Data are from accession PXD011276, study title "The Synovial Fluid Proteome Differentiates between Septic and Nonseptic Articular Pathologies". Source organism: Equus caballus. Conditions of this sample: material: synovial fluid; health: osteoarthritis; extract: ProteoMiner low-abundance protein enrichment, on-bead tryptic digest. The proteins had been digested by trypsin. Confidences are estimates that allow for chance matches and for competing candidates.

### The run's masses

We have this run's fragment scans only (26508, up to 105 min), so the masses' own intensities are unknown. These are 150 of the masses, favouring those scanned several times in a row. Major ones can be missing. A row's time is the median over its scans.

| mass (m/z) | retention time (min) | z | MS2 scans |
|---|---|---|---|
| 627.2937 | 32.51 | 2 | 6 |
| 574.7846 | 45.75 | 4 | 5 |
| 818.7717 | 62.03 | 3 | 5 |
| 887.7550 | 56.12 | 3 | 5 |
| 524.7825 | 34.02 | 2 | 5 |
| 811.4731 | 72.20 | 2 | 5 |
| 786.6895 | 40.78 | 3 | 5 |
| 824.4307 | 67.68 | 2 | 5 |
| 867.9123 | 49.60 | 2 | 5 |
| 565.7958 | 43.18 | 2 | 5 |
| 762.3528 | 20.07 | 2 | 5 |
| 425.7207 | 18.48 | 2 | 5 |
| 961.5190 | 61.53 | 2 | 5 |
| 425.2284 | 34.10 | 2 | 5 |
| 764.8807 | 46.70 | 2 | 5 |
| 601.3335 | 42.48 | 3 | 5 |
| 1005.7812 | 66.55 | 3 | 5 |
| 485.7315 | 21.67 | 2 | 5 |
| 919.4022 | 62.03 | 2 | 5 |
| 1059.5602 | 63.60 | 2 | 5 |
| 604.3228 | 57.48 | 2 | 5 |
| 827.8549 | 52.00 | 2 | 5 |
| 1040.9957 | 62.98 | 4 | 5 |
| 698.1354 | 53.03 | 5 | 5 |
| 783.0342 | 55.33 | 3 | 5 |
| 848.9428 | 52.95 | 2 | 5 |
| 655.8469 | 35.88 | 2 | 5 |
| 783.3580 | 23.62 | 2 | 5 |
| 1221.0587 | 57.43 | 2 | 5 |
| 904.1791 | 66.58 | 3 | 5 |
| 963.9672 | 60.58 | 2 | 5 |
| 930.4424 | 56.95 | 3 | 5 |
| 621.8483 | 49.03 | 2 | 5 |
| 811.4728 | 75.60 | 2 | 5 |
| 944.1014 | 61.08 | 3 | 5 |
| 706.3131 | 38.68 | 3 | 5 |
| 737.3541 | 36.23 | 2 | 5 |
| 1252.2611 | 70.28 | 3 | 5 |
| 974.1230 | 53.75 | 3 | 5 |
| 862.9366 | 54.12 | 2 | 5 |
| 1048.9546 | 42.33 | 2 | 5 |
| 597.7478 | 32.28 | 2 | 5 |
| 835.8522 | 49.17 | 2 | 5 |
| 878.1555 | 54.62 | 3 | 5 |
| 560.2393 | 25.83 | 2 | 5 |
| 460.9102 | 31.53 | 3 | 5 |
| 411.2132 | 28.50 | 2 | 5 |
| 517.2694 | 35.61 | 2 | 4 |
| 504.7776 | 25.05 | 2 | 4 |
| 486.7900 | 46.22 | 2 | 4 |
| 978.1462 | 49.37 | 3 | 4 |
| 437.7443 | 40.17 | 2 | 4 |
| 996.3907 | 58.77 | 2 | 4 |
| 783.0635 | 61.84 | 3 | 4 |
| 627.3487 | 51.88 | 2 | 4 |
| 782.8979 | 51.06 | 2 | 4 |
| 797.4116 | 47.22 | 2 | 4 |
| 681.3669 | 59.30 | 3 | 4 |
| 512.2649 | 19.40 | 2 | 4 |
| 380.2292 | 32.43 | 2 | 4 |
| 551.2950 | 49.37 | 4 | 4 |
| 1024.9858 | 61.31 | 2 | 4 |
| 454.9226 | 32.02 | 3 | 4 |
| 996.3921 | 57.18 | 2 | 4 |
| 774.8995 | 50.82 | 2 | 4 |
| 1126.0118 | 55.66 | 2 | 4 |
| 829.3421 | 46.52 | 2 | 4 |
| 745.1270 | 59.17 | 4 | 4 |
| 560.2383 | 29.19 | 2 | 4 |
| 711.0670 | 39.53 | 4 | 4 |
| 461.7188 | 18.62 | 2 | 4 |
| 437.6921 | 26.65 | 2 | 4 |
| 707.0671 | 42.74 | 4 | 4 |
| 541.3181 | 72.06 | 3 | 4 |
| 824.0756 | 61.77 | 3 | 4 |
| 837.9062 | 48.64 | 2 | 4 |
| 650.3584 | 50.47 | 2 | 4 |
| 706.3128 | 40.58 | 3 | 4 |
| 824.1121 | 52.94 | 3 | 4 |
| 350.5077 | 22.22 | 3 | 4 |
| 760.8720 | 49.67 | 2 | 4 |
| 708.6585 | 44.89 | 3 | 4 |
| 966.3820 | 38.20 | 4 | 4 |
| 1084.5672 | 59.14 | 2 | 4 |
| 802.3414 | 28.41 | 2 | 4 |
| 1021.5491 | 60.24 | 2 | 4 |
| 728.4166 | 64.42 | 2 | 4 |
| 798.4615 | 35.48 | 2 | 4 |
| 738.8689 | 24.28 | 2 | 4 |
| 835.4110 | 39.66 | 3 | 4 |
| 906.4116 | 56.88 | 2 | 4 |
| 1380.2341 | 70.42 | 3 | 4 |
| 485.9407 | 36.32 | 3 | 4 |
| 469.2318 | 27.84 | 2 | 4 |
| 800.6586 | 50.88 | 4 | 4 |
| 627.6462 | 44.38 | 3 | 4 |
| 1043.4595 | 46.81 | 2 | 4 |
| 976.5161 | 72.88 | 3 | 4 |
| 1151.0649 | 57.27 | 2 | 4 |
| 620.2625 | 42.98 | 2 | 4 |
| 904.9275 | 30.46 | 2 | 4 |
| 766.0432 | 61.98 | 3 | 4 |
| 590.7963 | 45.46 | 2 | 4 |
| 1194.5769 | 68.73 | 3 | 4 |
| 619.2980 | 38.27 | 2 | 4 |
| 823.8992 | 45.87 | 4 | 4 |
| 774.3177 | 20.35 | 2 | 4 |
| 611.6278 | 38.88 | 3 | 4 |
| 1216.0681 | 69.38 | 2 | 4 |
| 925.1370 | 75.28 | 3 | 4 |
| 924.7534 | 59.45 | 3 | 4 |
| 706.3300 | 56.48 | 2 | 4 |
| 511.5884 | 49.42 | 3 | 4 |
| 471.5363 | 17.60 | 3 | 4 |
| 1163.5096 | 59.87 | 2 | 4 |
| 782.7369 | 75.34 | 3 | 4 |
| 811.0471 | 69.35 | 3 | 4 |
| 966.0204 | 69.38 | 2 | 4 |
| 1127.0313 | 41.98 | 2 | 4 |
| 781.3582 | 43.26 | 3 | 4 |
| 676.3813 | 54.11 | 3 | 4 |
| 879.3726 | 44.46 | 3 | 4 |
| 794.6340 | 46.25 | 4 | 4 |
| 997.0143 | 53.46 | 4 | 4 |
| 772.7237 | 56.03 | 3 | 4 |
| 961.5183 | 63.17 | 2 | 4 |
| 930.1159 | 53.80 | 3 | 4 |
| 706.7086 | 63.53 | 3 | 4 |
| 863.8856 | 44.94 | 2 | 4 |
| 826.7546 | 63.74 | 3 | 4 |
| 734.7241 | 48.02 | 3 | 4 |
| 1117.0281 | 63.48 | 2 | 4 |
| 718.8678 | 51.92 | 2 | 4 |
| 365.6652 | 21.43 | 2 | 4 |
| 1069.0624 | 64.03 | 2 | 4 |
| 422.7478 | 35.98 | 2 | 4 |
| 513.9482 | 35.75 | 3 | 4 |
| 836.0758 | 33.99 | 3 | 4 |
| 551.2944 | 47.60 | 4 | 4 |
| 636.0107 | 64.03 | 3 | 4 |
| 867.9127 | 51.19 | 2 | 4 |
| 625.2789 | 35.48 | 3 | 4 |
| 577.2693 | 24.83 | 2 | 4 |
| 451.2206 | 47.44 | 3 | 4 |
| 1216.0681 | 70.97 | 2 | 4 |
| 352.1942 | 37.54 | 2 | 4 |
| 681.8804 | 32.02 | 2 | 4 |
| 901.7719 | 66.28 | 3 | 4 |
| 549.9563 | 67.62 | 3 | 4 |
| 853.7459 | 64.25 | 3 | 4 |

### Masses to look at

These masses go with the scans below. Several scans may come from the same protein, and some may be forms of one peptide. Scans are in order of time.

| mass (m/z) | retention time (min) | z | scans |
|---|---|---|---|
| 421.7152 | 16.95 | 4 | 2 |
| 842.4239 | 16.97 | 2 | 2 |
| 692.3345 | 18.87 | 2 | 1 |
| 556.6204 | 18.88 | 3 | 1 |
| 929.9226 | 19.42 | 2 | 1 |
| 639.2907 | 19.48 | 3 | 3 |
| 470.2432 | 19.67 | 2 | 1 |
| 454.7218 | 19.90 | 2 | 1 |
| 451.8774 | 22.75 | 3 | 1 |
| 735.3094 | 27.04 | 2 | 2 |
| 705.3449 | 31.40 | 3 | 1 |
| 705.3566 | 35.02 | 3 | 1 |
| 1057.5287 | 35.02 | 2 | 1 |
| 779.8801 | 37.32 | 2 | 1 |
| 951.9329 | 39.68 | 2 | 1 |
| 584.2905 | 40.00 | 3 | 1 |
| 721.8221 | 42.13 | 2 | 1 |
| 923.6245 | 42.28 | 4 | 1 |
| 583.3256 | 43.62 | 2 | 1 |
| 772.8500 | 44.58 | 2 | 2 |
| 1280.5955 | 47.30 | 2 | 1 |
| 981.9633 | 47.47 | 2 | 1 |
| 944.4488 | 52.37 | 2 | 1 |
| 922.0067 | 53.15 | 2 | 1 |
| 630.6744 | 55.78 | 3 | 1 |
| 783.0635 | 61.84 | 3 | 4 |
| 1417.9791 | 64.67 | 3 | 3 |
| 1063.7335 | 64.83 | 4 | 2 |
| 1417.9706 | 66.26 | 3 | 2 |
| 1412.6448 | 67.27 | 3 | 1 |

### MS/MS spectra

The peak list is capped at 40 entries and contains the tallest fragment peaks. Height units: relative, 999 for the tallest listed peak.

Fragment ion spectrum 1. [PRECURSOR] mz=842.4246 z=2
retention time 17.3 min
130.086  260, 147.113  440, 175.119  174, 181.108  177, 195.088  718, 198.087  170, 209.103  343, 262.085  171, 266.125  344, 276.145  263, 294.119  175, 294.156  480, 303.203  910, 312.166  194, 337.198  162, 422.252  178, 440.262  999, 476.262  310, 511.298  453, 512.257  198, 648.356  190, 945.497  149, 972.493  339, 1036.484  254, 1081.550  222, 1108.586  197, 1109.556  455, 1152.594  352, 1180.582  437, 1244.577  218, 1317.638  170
Peak annotations:
  147.113 y1
  303.203 y3
  440.262 y4
  511.298 y5
  648.356 y6
  1108.586 y10
  262.085 b2
  1036.484 b9
  1244.577 b11
  130.086 y1-NH3
  422.252 y4-H2O
  198.087 b2-CH4SO
  512.257 b5-CH4SO
  972.493 b9-CH4SO
  1180.582 b11-CH4SO
  1317.638 b12-CH4SO
  181.108 HA-CO internal
  195.088 HG internal
  209.103 HA internal
  266.125 AHG internal
  294.156 HGV internal
Interpretation: NM(ox)ASRPYSIHAHGVK (99%)
From: Ceruloplasmin (CP, F6PQ46)

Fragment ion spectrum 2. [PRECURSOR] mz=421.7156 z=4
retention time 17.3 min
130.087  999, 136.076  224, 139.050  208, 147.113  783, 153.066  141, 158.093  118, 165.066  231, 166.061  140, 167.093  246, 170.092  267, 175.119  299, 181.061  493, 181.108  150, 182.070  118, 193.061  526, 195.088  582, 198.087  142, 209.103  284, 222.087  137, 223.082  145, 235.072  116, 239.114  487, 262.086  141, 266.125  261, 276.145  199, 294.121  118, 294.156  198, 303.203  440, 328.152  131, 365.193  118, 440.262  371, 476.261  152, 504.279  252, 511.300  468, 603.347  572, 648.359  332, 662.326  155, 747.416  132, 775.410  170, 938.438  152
The same neutral mass as scan 1, at another charge and at about the same time. Shared peaks include that scan's b2, y1, y3, y4, y5 and y6.
Peak annotations:
  147.113 y1
  303.203 y3
  440.262 y4
  511.300 y5
  648.359 y6
  262.086 b2
  130.087 y1-NH3
  198.087 b2-CH4SO
  328.152 b6-H2O++
  266.125 AHG internal
  294.156 HGV internal
  365.193 AHGV internal
  136.076 immonium Y
Interpretation: NM(ox)ASRPYSIHAHGVK (90%)
From: Ceruloplasmin (CP, F6PQ46)

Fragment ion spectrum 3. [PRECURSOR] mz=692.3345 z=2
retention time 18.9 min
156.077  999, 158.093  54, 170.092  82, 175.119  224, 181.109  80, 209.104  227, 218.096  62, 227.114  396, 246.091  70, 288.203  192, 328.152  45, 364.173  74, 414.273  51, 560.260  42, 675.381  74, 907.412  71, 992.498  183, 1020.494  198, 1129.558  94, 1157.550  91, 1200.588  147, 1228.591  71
Peak annotations:
  156.077 y1
  227.114 y2
  364.173 y3
  246.091 b2
  560.260 b5
  907.412 b8
  1020.494 b9
  1157.550 b10
  1228.591 b11
  209.104 y2-H2O
  218.096 a2
  992.498 a9
  1129.558 a10
  1200.588 a11
Interpretation: NMASRPYSIHAH (99%)
From: Ceruloplasmin (CP, F6PQ46)

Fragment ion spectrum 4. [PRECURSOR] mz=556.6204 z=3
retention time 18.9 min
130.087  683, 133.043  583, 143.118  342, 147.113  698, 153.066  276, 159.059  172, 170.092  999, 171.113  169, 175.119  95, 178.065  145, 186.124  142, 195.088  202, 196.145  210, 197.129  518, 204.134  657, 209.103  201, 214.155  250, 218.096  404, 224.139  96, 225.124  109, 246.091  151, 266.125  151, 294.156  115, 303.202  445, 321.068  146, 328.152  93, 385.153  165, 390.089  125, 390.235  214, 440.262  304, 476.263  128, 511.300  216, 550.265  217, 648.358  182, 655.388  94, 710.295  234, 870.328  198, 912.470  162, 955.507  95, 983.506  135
Against scan 2, the neutral mass is about 15.99 Da lighter. Recurring here: scan 2's y1, y3, y4, y5 and y6. Moved by the same mass: that scan's b2 to 246.091.
Peak annotations:
  147.113 y1
  303.202 y3
  440.262 y4
  511.300 y5
  648.358 y6
  246.091 b2
  130.087 y1-NH3
  218.096 a2
  266.125 AHG internal
  294.156 HGV internal
Interpretation: NMASRPYSIHAHGVK (90%)
From: Ceruloplasmin (CP, F6PQ46)

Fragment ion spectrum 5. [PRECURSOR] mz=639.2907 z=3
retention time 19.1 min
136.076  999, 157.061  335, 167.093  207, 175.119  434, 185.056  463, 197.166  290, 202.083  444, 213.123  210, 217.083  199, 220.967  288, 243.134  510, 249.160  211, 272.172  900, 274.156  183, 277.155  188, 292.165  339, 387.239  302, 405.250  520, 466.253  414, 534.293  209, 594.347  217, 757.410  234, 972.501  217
Peak annotations:
  175.119 y1
  272.172 y2
  466.253 y3
  594.347 y4
  757.410 y5
  972.501 y7
  202.083 b2
  185.056 b2-NH3
  217.083 ES internal
  292.165 YK internal
  136.076 immonium Y
Interpretation: SNEGTYYESQYKH(cam)PR (75%); alternatively none of these (25%)
From: Ceruloplasmin (CP, F6PQ46), if the peptide is right

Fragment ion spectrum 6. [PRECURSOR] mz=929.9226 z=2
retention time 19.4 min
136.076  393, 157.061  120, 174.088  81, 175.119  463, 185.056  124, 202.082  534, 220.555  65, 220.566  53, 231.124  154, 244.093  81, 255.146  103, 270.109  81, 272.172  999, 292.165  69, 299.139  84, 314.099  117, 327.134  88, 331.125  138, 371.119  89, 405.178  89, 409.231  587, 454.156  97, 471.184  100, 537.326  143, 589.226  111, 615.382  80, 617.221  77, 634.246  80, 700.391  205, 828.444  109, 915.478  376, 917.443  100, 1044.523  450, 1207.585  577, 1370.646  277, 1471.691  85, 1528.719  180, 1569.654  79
Peak annotations:
  175.119 y1
  272.172 y2
  409.231 y3
  537.326 y4
  700.391 y5
  828.444 y6
  915.478 y7
  1044.523 y8
  1207.585 y9
  1370.646 y10
  1471.691 y11
  1528.719 y12
  202.082 b2
  331.125 b3
  255.146 y2-NH3
  185.056 b2-NH3
  314.099 b3-NH3
  371.119 b4-NH3
  471.184 b5-H2O
  634.246 b6-H2O
  1569.654 b13-H2O
  174.088 a2
  244.093 NE internal
  292.165 YK internal
  299.139 YY-CO internal
  327.134 YY internal
  136.076 immonium Y
Interpretation: SNEGTYYESQYKHPR (99%)
From: Ceruloplasmin (CP, F6PQ46)

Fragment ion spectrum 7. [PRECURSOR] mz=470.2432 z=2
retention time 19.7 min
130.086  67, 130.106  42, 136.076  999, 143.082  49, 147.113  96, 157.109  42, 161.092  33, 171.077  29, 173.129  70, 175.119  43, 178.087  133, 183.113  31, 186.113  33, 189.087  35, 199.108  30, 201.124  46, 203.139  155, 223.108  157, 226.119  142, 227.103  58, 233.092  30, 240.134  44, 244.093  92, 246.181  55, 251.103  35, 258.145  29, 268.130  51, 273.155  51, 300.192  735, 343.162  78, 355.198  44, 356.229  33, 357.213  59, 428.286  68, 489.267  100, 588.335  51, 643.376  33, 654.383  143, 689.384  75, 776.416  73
Peak annotations:
  147.113 y1
  246.181 y2
  489.267 y4
  588.335 y5
  689.384 y6
  776.416 y7
  251.103 b2
  130.086 y1-NH3
  356.229 y3-H2O
  357.213 y3-NH3
  233.092 b2-H2O
  223.108 a2
  161.092 ST-CO internal
  171.077 ST-H2O internal
  173.129 TV-CO internal
  183.113 TV-H2O internal
  189.087 ST internal
  201.124 TV internal
  244.093 DQ internal
  343.162 VDQ internal
  136.076 immonium Y
Interpretation: YSTVDQVK (99%)
From: Ceruloplasmin (CP, F6PQ46)

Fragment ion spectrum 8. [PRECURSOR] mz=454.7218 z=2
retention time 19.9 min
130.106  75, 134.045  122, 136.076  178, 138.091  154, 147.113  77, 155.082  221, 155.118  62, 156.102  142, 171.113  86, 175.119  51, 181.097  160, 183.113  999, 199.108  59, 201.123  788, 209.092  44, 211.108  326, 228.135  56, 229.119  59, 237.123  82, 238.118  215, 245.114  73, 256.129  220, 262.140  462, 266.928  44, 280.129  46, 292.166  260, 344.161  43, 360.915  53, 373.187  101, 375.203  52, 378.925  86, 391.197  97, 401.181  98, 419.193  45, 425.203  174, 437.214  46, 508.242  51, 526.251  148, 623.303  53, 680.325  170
Peak annotations:
  134.045 y1
  262.140 y2
  425.203 y3
  526.251 y4
  623.303 y5
  680.325 y6
  229.119 b2
  245.114 y2-NH3
  508.242 y4-H2O
  211.108 b2-H2O
  201.123 a2
  155.082 GP internal
  171.113 PT-CO internal
  181.097 PT-H2O internal
  199.108 PT internal
  238.118 GPT-H2O internal
  256.129 GPT internal
  292.166 YK internal
  419.193 GPTY internal
  136.076 immonium Y
Interpretation: EVGPTYKD (99%)
From: Ceruloplasmin (CP, F6PQ46)

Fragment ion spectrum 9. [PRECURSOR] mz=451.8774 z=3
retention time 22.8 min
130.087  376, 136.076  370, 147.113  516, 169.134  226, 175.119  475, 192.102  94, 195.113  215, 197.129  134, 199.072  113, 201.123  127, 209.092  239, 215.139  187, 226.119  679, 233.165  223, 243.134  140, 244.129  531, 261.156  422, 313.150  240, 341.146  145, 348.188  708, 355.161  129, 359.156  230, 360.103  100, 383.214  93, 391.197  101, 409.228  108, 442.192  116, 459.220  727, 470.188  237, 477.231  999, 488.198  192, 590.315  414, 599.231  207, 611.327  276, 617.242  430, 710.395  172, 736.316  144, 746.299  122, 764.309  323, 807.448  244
Peak annotations:
  147.113 y1
  261.156 y2
  348.188 y3
  477.231 y4
  590.315 y5
  244.129 b2
  359.156 b3
  488.198 b4
  617.242 b5
  764.309 b6
  130.087 y1-NH3
  459.220 y4-H2O
  226.119 b2-H2O
  341.146 b3-H2O
  470.188 b4-H2O
  599.231 b5-H2O
  746.299 b6-H2O
  736.316 a6
  215.139 IE-CO internal
  243.134 IE internal
  360.103 DDE internal
Interpretation: KDDEEFIESNK (99%)
From: Ceruloplasmin (CP, F6PQ46)

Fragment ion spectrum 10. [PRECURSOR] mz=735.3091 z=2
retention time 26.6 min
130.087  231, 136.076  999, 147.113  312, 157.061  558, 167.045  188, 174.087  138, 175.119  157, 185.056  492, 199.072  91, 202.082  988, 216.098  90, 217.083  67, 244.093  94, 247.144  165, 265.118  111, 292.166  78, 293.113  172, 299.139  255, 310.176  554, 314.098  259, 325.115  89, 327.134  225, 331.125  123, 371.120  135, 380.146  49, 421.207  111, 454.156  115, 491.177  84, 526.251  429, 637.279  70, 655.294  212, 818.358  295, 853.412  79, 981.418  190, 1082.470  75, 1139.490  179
Against scan 6, the neutral mass is about 389.23 Da lighter. Shared peaks include that scan's b2 and b3. Shifted by that mass: scan 6's y7 to 526.251 (y4 here), y8 to 655.294 (y5 here), y9 to 818.358 (y6 here), y10 to 981.418 (y7 here), y11 to 1082.470 (y8 here).
Peak annotations:
  147.113 y1
  310.176 y2
  526.251 y4
  655.294 y5
  818.358 y6
  981.418 y7
  1082.470 y8
  1139.490 y9
  202.082 b2
  331.125 b3
  130.087 y1-NH3
  292.166 y2-H2O
  421.207 y3-H2O
  637.279 y5-H2O
  185.056 b2-NH3
  314.098 b3-NH3
  371.120 b4-NH3
  174.087 a2
  199.072 ES-H2O internal
  216.098 NE-CO internal
  217.083 ES internal
  244.093 NE internal
  265.118 TY internal
  293.113 YE internal
  299.139 YY-CO internal
  327.134 YY internal
  380.146 YES internal
  136.076 immonium Y
Interpretation: SNEGTYYESQ(deam)YK (98%)
From: Ceruloplasmin (CP, F6PQ46)

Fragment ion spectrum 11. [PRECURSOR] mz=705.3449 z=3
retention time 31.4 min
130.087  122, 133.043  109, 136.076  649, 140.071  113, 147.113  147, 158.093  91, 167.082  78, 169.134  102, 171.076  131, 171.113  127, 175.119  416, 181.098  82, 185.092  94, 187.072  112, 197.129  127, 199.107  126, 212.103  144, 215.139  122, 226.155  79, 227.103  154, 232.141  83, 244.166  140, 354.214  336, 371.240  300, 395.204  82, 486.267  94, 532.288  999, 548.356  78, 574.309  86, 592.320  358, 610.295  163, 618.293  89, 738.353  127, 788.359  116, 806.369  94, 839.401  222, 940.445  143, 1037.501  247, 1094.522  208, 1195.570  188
Peak annotations:
  175.119 y1
  232.141 y2
  395.204 y3
  610.295 y5
  738.353 y6
  839.401 y7
  940.445 y8
  1037.501 y9
  1094.522 y10
  1195.570 y11
  618.293 b5
  806.369 b7
  158.093 y1-NH3
  788.359 b7-H2O
  133.043 a1
  171.113 PT-CO internal
  181.098 PT-H2O internal
  197.129 TL-H2O internal
  199.107 PT internal
  215.139 TL internal
  136.076 immonium Y
Interpretation: C(cam)KDTLSTITGPTTQNTYGR (99%)
From: Olfactomedin like 2B (OLFML2B, F6Z1C0)

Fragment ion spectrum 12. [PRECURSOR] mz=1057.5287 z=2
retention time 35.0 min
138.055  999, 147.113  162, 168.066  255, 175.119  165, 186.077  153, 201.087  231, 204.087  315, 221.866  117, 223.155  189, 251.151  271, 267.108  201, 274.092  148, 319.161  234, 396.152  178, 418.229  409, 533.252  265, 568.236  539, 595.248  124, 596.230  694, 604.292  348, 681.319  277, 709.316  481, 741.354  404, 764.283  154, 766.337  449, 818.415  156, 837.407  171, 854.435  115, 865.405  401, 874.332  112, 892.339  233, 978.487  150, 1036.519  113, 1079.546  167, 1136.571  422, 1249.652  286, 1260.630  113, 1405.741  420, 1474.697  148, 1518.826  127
Peak annotations:
  147.113 y1
  319.161 y3
  418.229 y4
  533.252 y5
  604.292 y6
  741.354 y7
  854.435 y8
  1079.546 y10
  1136.571 y11
  1249.652 y12
  1405.741 y14
  1518.826 y15
  201.087 b2
  596.230 b5
  709.316 b6
  766.337 b7
  865.405 b8
  978.487 b9
  1260.630 b12
  837.407 y8-NH3
  568.236 a5
  681.319 a6
  223.155 HL-CO internal
  251.151 HL internal
  267.108 EH internal
  396.152 EEH internal
Interpretation: AEEEHLGVLGPQLHADVGDK (99%)
From: Ceruloplasmin (CP, F6PQ46)

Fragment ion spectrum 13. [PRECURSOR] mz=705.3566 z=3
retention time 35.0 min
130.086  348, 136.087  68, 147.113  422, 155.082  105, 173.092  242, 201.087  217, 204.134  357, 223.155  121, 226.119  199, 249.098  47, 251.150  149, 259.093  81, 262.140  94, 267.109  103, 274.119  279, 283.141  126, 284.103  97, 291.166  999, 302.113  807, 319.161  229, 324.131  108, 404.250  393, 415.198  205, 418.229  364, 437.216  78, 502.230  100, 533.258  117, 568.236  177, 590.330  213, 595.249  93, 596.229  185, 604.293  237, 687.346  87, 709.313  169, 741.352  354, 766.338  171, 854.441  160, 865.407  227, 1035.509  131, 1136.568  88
Same neutral mass as scan 12, in a different charge state and at about the same time. Recurring here: scan 12's y1, y3, y4, y5, y6, y7, y8 and y11.
Peak annotations:
  147.113 y1
  262.140 y2
  319.161 y3
  418.229 y4
  533.258 y5
  604.293 y6
  741.352 y7
  854.441 y8
  1136.568 y11
  201.087 b2
  596.229 b5
  709.313 b6
  766.338 b7
  865.407 b8
  1035.509 b10
  130.086 y1-NH3
  173.092 a2
  568.236 a5
  155.082 GP internal
  223.155 HL-CO internal
  226.119 PQ internal
  249.098 EH-H2O internal
  251.150 HL internal
  259.093 EE internal
  267.109 EH internal
  283.141 GPQ internal
  324.131 HAD internal
  437.216 EHLG internal
Interpretation: AEEEHLGVLGPQLHADVGDK (99%)
From: Ceruloplasmin (CP, F6PQ46)

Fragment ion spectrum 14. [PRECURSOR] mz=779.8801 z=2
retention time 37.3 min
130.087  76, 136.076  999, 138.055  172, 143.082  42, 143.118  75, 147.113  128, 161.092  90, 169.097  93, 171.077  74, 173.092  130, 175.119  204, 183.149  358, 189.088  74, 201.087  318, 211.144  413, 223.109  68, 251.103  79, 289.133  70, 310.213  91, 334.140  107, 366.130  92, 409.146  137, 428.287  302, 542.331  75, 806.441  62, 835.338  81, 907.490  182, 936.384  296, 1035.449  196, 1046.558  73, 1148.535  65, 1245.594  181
Peak annotations:
  175.119 y1
  835.338 y6
  936.384 y7
  1035.449 y8
  1148.535 y9
  1245.594 y10
  201.087 b2
  173.092 a2
  310.213 PLV internal
Interpretation: AEIPLVTNEEC(cam)QR (99%)
From: Coagulation factor XI (F11, F6T3E4)

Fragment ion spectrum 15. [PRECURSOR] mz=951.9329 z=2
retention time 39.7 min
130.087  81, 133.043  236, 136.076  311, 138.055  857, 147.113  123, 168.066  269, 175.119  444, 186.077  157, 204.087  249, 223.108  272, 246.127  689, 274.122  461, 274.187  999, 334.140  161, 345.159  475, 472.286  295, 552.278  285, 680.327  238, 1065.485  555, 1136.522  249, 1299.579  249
Peak annotations:
  175.119 y1
  274.187 y2
  552.278 y4
  1065.485 y9
  1136.522 y10
  1299.579 y11
  274.122 b2
  345.159 b3
  133.043 a1
  246.127 a2
  136.076 immonium Y
Interpretation: C(cam)LASTAYAPEATDYDVR (99%)
From: protein-lysine 6-oxidase (LOXL1, F6UJX6)

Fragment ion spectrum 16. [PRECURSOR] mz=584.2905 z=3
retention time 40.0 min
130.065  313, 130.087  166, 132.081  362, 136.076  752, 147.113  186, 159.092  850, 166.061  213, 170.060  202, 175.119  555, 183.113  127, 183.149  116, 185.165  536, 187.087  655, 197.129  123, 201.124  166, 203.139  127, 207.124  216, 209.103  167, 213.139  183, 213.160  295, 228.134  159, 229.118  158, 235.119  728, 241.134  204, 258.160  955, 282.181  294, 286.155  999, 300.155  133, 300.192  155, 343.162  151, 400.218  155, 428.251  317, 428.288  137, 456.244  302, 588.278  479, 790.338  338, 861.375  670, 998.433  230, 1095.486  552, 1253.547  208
Peak annotations:
  175.119 y1
  588.278 y4
  790.338 y6
  861.375 y7
  998.433 y8
  1095.486 y9
  1253.547 y11
  286.155 b2
  258.160 a2
  183.113 IS-H2O internal
  185.165 VI-CO internal
  201.124 IS internal
  207.124 PH-CO internal
  209.103 HA internal
  213.160 VI internal
  235.119 PH internal
  282.181 VIS-H2O internal
  300.192 VIS internal
  136.076 immonium Y
  159.092 immonium W
Interpretation: VWVISAPHASDSYYR (98%)
From: Coiled-coil domain-containing protein 80 (CCDC80, A0A9L0R697)

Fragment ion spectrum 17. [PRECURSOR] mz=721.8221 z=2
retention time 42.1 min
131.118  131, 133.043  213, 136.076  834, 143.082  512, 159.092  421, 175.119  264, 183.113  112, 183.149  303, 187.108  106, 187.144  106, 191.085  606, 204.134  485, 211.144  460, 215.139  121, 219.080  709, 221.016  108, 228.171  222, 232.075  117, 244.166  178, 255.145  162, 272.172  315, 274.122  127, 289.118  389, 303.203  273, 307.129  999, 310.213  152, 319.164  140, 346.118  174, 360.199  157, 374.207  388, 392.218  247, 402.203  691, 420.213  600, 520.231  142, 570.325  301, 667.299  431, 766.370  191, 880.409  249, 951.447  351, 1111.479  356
Peak annotations:
  175.119 y1
  360.199 y4
  520.231 y5
  667.299 y6
  766.370 y7
  880.409 y8
  951.447 y9
  1111.479 y10
  219.080 b2
  191.085 a2
  346.118 C(cam)AN internal
  133.043 immonium C(cam)
Interpretation: SMIC(cam)ANVFC(cam)GAGR (99%)
From: Follistatin-related protein 1 (FSTL1, A0A3Q2H4E8)

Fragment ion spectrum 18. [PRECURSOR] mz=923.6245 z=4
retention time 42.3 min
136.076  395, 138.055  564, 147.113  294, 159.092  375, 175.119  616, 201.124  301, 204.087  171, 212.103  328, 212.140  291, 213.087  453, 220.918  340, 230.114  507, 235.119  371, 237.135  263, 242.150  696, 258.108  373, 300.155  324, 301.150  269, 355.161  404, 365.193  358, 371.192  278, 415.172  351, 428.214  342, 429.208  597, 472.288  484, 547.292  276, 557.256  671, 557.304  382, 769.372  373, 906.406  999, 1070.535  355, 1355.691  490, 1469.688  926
Peak annotations: no assignments
Interpretation: none found

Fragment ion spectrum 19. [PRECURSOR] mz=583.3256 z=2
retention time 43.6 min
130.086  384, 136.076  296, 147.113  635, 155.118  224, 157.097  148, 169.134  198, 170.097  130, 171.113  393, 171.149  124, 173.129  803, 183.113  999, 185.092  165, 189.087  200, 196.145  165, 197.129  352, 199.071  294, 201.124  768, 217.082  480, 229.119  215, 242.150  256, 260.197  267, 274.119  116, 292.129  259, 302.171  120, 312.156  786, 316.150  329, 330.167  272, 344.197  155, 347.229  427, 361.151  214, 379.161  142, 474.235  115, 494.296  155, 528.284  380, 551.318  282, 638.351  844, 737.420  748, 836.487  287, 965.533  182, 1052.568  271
Peak annotations:
  147.113 y1
  260.197 y2
  347.229 y3
  494.296 y4
  551.318 y5
  638.351 y6
  737.420 y7
  836.487 y8
  965.533 y9
  1052.568 y10
  201.124 b2
  330.167 b3
  130.086 y1-NH3
  183.113 b2-H2O
  312.156 b3-H2O
  173.129 a2
  302.171 a3
  189.087 SE-CO internal
  199.071 SE-H2O internal
  217.082 SE internal
  229.119 EV internal
  274.119 SGF-H2O internal
  292.129 SGF internal
  316.150 SEV internal
  379.161 SGFS internal
Interpretation: LSEVVSGFSLK (99%)
From: Coagulation factor XI (F11, F6T3E4)

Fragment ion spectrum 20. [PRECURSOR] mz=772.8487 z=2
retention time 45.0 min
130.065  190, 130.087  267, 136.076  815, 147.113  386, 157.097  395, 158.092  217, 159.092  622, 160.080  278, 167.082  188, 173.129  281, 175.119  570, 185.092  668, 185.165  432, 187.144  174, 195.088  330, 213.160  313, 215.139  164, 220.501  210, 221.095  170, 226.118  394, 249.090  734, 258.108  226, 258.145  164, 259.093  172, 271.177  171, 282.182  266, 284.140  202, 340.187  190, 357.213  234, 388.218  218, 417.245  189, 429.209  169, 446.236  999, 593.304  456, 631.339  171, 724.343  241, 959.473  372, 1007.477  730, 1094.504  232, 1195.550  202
Peak annotations:
  175.119 y1
  446.236 y4
  593.304 y5
  724.343 y6
  1007.477 y8
  1094.504 y9
  1195.550 y10
  249.090 b2
  158.092 y1-NH3
  429.209 y4-NH3
  185.092 b2-CH4SO
  221.095 a2
  159.092 immonium W
Interpretation: M(ox)TTTSPWMFPSSR (99%)
From: Phosphatidylcholine-sterol acyltransferase (LCAT, F6ZJP9)

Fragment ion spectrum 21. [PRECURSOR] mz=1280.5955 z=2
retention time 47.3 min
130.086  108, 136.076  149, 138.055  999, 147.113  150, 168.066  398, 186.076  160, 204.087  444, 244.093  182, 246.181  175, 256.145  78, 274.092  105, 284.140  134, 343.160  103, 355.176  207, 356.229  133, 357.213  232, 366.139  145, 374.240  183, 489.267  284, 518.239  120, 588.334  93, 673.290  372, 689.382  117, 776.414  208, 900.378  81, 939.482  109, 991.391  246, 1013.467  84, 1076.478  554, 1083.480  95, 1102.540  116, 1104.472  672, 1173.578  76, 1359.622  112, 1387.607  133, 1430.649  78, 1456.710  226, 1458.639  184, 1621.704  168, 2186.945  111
Against scan 7, the neutral mass is about 1620.70 Da heavier. The peaks in common include that scan's y1, y2, y4, y5, y6 and y7.
Peak annotations:
  147.113 y1
  246.181 y2
  374.240 y3
  489.267 y4
  588.334 y5
  689.382 y6
  776.414 y7
  939.482 y8
  1102.540 y9
  1173.578 y10
  1456.710 y12
  673.290 b7
  991.391 b10
  1104.472 b11
  1387.607 b13
  1458.639 b14
  1621.704 b15
  2186.945 b20
  130.086 y1-NH3
  356.229 y3-H2O
  357.213 y3-NH3
  1076.478 a11
  1430.649 a14
  244.093 DQ internal
  256.145 PW-CO internal
  284.140 PW internal
  343.160 VDQ internal
  355.176 PWA internal
  518.239 PWAY internal
  136.076 immonium Y
Interpretation: SGAGREDSAC(cam)IPWAYYSTVDQVK (99%)
From: Ceruloplasmin (CP, F6PQ46)

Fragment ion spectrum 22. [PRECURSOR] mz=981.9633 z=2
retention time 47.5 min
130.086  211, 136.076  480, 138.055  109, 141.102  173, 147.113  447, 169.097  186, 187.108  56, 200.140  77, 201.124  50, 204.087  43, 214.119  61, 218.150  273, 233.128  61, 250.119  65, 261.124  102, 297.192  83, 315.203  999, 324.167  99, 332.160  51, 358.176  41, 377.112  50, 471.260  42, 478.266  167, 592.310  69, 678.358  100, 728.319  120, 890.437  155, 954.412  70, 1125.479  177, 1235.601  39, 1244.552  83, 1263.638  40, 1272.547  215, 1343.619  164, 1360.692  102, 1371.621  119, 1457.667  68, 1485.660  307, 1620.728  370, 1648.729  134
Peak annotations:
  147.113 y1
  218.150 y2
  315.203 y3
  478.266 y4
  592.310 y5
  1235.601 y11
  728.319 b6
  954.412 b8
  1125.479 b10
  1272.547 b11
  1371.621 b12
  1485.660 b13
  1648.729 b14
  130.086 y1-NH3
  200.140 y2-H2O
  201.124 y2-NH3
  297.192 y3-H2O
  1244.552 a11
  1343.619 a12
  1457.667 a13
  1620.728 a14
  141.102 PA-CO internal
  169.097 PA internal
  214.119 VN internal
  233.128 YP-CO internal
  261.124 YP internal
  332.160 FPS internal
  136.076 immonium Y
Interpretation: C(pyrocam)PFPSRPENGFVNYPAK (65%); alternatively none of these (35%)
From: Beta-2-glycoprotein 1 (APOH, F6Z041), if the peptide is right

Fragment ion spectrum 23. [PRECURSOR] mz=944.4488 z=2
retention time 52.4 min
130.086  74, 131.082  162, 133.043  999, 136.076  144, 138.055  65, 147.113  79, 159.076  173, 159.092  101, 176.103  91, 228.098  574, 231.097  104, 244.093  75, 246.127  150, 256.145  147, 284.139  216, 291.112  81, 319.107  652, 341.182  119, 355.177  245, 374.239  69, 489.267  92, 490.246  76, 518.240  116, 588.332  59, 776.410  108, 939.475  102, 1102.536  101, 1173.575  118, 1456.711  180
Relative to scan 21, this peptide measures about 672.29 Da lighter. Recurring here: that scan's y3, y4, y5, y7, y8, y9, y10 and y12.
Peak annotations:
  147.113 y1
  374.239 y3
  489.267 y4
  588.332 y5
  776.410 y7
  939.475 y8
  1102.536 y9
  1173.575 y10
  1456.711 y12
  159.076 b2
  319.107 b3
  130.086 y1-NH3
  131.082 a2
  291.112 a3
  244.093 DQ internal
  256.145 PW-CO internal
  284.139 PW internal
  355.177 PWA internal
  518.240 PWAY internal
  133.043 immonium C(cam)
  136.076 immonium Y
  159.092 immonium W
Interpretation: SAC(cam)IPWAYYSTVDQVK (99%)
From: Ceruloplasmin (CP, F6PQ46)

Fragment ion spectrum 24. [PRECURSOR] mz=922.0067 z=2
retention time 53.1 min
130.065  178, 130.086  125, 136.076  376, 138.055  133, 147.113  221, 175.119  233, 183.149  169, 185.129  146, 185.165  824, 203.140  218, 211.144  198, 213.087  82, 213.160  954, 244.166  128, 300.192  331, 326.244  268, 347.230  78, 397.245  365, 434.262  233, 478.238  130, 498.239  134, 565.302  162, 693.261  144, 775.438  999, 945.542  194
Peak annotations:
  147.113 y1
  347.230 y3
  434.262 y4
  565.302 y5
  775.438 y7
  945.542 y9
  213.160 b2
  326.244 b3
  130.086 y1-NH3
  185.165 a2
  183.149 IP-CO internal
  185.129 LA internal
  211.144 IP internal
Interpretation: LVLASGDNQGIPIMSSIK (90%)
From: Phosphatidylcholine-sterol acyltransferase (LCAT, F6ZJP9)

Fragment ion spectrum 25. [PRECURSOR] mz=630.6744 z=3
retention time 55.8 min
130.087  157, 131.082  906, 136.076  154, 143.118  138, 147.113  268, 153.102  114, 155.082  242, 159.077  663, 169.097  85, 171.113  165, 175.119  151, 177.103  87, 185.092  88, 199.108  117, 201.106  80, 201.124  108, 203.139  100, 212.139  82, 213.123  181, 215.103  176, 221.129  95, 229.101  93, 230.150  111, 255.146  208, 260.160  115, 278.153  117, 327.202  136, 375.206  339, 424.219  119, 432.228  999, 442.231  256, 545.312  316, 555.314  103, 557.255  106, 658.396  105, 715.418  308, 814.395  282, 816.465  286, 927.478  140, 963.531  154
Peak annotations:
  147.113 y1
  278.153 y2
  375.206 y3
  432.228 y4
  545.312 y5
  658.396 y6
  715.418 y7
  816.465 y8
  963.531 y9
  159.077 b2
  814.395 b8
  927.478 b9
  130.087 y1-NH3
  131.082 a2
  230.150 a3
  143.118 AV-CO internal
  155.082 GP internal
  171.113 AV internal
  199.108 PT internal
  201.106 PM-CO internal
  215.103 VD internal
  229.101 PM internal
  327.202 PTK internal
  442.231 DPTK internal
  555.314 PTKDI internal
Interpretation: SAVDPTKDIFTGLIGPMK (99%)
From: Ceruloplasmin (CP, F6PQ46)

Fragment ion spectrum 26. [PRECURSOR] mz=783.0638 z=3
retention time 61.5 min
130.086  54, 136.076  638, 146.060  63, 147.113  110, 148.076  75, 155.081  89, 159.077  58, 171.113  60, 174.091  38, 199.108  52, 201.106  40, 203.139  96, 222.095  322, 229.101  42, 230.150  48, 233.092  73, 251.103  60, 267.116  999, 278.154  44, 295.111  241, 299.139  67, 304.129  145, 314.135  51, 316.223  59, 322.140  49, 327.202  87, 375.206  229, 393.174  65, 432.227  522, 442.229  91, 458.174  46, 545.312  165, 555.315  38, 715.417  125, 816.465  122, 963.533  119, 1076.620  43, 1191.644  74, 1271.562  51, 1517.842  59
Relative to scan 25, the neutral mass is about 457.17 Da heavier. The peaks in common include that scan's y1, y2, y3, y4, y5, y7, y8 and y9. Shifted by that mass: that scan's b8 to 1271.562 (b11 here).
Peak annotations:
  147.113 y1
  278.154 y2
  375.206 y3
  432.227 y4
  545.312 y5
  715.417 y7
  816.465 y8
  963.533 y9
  1076.620 y10
  1191.644 y11
  1517.842 y14
  295.111 b2
  458.174 b3
  1271.562 b11
  130.086 y1-NH3
  267.116 a2
  155.081 GP internal
  159.077 SA internal
  171.113 AV internal
  199.108 PT internal
  201.106 PM-CO internal
  229.101 PM internal
  230.150 TK internal
  233.092 YS-H2O internal
  251.103 YS internal
  304.129 YSA-H2O internal
  314.135 DPT internal
  322.140 YSA internal
  327.202 PTK internal
  442.229 DPTK internal
  555.315 PTKDI internal
  136.076 immonium Y
Interpretation: MYYSAVDPTKDIFTGLIGPMK (99%)
From: Ceruloplasmin (CP, F6PQ46)

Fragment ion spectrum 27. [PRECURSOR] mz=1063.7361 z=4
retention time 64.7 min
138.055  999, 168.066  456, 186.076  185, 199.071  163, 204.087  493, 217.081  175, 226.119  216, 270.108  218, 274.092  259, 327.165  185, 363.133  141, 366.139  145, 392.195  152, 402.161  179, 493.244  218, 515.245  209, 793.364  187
Peak annotations:
  392.195 y4
  493.244 y5
  793.364 y7
  217.081 b2
  402.161 b4
  515.245 b5
  199.071 b2-H2O
  270.108 b3-H2O
  327.165 PQT internal
  363.133 SM(ox)Q internal
Interpretation: DTANLFPQTTLTLSM(ox)QPDTEGTFDVEC(cam)LTTDHYTGGMK (60%); alternatively none of these (40%)
From: Ceruloplasmin (CP, F6PQ46), if the peptide is right

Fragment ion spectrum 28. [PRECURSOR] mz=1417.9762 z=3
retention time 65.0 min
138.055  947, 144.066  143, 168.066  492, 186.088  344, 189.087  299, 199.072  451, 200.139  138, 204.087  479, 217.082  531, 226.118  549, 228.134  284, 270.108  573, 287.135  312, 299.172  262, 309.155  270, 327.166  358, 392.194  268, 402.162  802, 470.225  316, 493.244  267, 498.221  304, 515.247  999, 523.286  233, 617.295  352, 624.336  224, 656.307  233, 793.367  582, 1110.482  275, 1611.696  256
Peak annotations:
  392.194 y4
  493.244 y5
  656.307 y6
  793.367 y7
  1110.482 y10
  1611.696 y14
  217.082 b2
  402.162 b4
  515.247 b5
  199.072 b2-H2O
  270.108 b3-H2O
  498.221 b5-NH3
  189.087 a2
  186.088 AN internal
  200.139 NL-CO internal
  226.118 PQ internal
  228.134 NL internal
  287.135 TAN internal
  299.172 ANL internal
  309.155 PQT-H2O internal
  327.166 PQT internal
Interpretation: DTANLFPQTTLTLSM(ox)QPDTEGTFDVEC(cam)LTTDHYTGGMK (60%); alternatively none of these (40%)
From: Ceruloplasmin (CP, F6PQ46), if the peptide is right

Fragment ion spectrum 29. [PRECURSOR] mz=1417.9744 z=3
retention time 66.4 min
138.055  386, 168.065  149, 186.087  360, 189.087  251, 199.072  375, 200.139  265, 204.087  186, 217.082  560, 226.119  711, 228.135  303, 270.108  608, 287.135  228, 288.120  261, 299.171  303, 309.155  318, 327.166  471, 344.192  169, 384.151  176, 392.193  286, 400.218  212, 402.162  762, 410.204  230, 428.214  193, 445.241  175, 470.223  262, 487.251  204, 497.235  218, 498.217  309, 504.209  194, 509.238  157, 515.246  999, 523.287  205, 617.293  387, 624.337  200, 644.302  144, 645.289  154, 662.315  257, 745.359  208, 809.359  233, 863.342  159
Peak annotations:
  509.238 y5
  809.359 y7
  217.082 b2
  288.120 b3
  402.162 b4
  515.246 b5
  662.315 b6
  344.192 y4-CH4SO
  445.241 y5-CH4SO
  745.359 y7-CH4SO
  199.072 b2-H2O
  270.108 b3-H2O
  384.151 b4-H2O
  497.235 b5-H2O
  498.217 b5-NH3
  644.302 b6-H2O
  645.289 b6-NH3
  189.087 a2
  487.251 a5
  186.087 AN internal
  200.139 NL-CO internal
  226.119 PQ internal
  228.135 NL internal
  287.135 TAN internal
  299.171 ANL internal
  309.155 PQT-H2O internal
  327.166 PQT internal
  400.218 TANL internal
  428.214 PQTT internal
  504.209 EC(cam)LT internal
Interpretation: DTANLFPQTTLTLSMQPDTEGTFDVEC(cam)LTTDHYTGGM(ox)K (55%); alternatively none of these (45%)
From: Ceruloplasmin (CP, F6PQ46), if the peptide is right

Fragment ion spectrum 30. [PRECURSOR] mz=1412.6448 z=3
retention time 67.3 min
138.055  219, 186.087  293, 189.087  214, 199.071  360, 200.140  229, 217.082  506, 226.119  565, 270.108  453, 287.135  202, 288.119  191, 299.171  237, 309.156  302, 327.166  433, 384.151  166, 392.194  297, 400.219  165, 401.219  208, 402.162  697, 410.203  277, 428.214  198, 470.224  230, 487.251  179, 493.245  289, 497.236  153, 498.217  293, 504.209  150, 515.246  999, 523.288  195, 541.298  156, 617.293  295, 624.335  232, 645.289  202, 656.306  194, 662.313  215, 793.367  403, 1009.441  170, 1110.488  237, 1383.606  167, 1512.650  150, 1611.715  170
Peak annotations:
  392.194 y4
  493.245 y5
  656.306 y6
  793.367 y7
  1009.441 y9
  1110.488 y10
  1383.606 y12
  1512.650 y13
  1611.715 y14
  217.082 b2
  288.119 b3
  402.162 b4
  515.246 b5
  662.313 b6
  199.071 b2-H2O
  270.108 b3-H2O
  384.151 b4-H2O
  497.236 b5-H2O
  498.217 b5-NH3
  645.289 b6-NH3
  189.087 a2
  487.251 a5
  186.087 AN internal
  226.119 PQ internal
  287.135 TAN internal
  299.171 ANL internal
  309.156 PQT-H2O internal
  327.166 PQT internal
  400.219 TANL internal
  428.214 PQTT internal
  504.209 EC(cam)LT internal
  541.298 PQTTL internal
Interpretation: DTANLFPQTTLTLSMQPDTEGTFDVEC(cam)LTTDHYTGGMK (90%)
From: Ceruloplasmin (CP, F6PQ46)

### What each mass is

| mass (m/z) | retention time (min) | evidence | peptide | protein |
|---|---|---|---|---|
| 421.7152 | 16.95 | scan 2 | NM(ox)ASRPYSIHAHGVK | Ceruloplasmin (F6PQ46) |
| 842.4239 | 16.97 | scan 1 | NM(ox)ASRPYSIHAHGVK | Ceruloplasmin (F6PQ46) |
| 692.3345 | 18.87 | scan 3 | NMASRPYSIHAH | Ceruloplasmin (F6PQ46) |
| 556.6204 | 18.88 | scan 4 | NMASRPYSIHAHGVK | Ceruloplasmin (F6PQ46) |
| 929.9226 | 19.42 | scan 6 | SNEGTYYESQYKHPR | Ceruloplasmin (F6PQ46) |
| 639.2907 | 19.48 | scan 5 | SNEGTYYESQYKH(cam)PR (uncertain) | Ceruloplasmin (F6PQ46), if the peptide is right |
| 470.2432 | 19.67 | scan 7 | YSTVDQVK | Ceruloplasmin (F6PQ46) |
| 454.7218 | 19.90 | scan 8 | EVGPTYKD | Ceruloplasmin (F6PQ46) |
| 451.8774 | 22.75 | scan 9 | KDDEEFIESNK | Ceruloplasmin (F6PQ46) |
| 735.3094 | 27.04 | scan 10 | SNEGTYYESQ(deam)YK | Ceruloplasmin (F6PQ46) |
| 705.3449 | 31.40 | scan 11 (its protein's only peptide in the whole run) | C(cam)KDTLSTITGPTTQNTYGR | OLFML2B (rests on one peptide) |
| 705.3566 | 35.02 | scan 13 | AEEEHLGVLGPQLHADVGDK | Ceruloplasmin (F6PQ46) |
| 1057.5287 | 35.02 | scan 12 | AEEEHLGVLGPQLHADVGDK | Ceruloplasmin (F6PQ46) |
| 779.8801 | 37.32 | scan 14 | AEIPLVTNEEC(cam)QR | F11 |
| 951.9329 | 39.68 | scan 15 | C(cam)LASTAYAPEATDYDVR | LOXL1 |
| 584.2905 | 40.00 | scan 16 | VWVISAPHASDSYYR | CCDC80 |
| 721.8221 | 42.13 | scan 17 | SMIC(cam)ANVFC(cam)GAGR | FSTL1 |
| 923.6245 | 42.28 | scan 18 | unassigned | - |
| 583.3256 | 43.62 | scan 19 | LSEVVSGFSLK | F11 |
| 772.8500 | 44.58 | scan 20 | M(ox)TTTSPWMFPSSR | LCAT |
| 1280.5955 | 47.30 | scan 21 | SGAGREDSAC(cam)IPWAYYSTVDQVK | Ceruloplasmin (F6PQ46) |
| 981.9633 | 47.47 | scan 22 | C(pyrocam)PFPSRPENGFVNYPAK (uncertain) | APOH, if the peptide is right |
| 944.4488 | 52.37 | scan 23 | SAC(cam)IPWAYYSTVDQVK | Ceruloplasmin (F6PQ46) |
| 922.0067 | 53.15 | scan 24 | LVLASGDNQGIPIMSSIK | LCAT |
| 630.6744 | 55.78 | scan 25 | SAVDPTKDIFTGLIGPMK | Ceruloplasmin (F6PQ46) |
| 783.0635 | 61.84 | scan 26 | MYYSAVDPTKDIFTGLIGPMK | Ceruloplasmin (F6PQ46) |
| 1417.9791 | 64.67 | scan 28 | DTANLFPQTTLTLSM(ox)QPDTEGTFDVEC(cam)LTTDHYTGGMK (uncertain) | Ceruloplasmin (F6PQ46), if the peptide is right |
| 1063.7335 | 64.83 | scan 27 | DTANLFPQTTLTLSM(ox)QPDTEGTFDVEC(cam)LTTDHYTGGMK (uncertain) | Ceruloplasmin (F6PQ46), if the peptide is right |
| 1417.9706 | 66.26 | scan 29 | DTANLFPQTTLTLSMQPDTEGTFDVEC(cam)LTTDHYTGGM(ox)K (uncertain) | Ceruloplasmin (F6PQ46), if the peptide is right |
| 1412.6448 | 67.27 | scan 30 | DTANLFPQTTLTLSMQPDTEGTFDVEC(cam)LTTDHYTGGMK | Ceruloplasmin (F6PQ46) |

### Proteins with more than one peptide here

- Scans 1, 2, 3, 4, 6, 7, 8, 9, 10, 12, 13, 21, 23, 25, 26 and 30: 13 peptides of Ceruloplasmin (CP, F6PQ46). These scans cover residues 484-498, 523-530, 537-557, 672-709, 800-819, 826-840, 863-885 and 945-955 of its 1066 residues. Scans 5, 27, 28 and 29 may belong here too.
- Scans 14 and 19: 2 peptides of Coagulation factor XI (F11, F6T3E4). These scans cover residues 181-191 and 535-547 of its 625 residues.
- Scans 20 and 24: 2 peptides of Phosphatidylcholine-sterol acyltransferase (LCAT, F6ZJP9). These scans cover residues 245-262 and 269-281 of its 440 residues.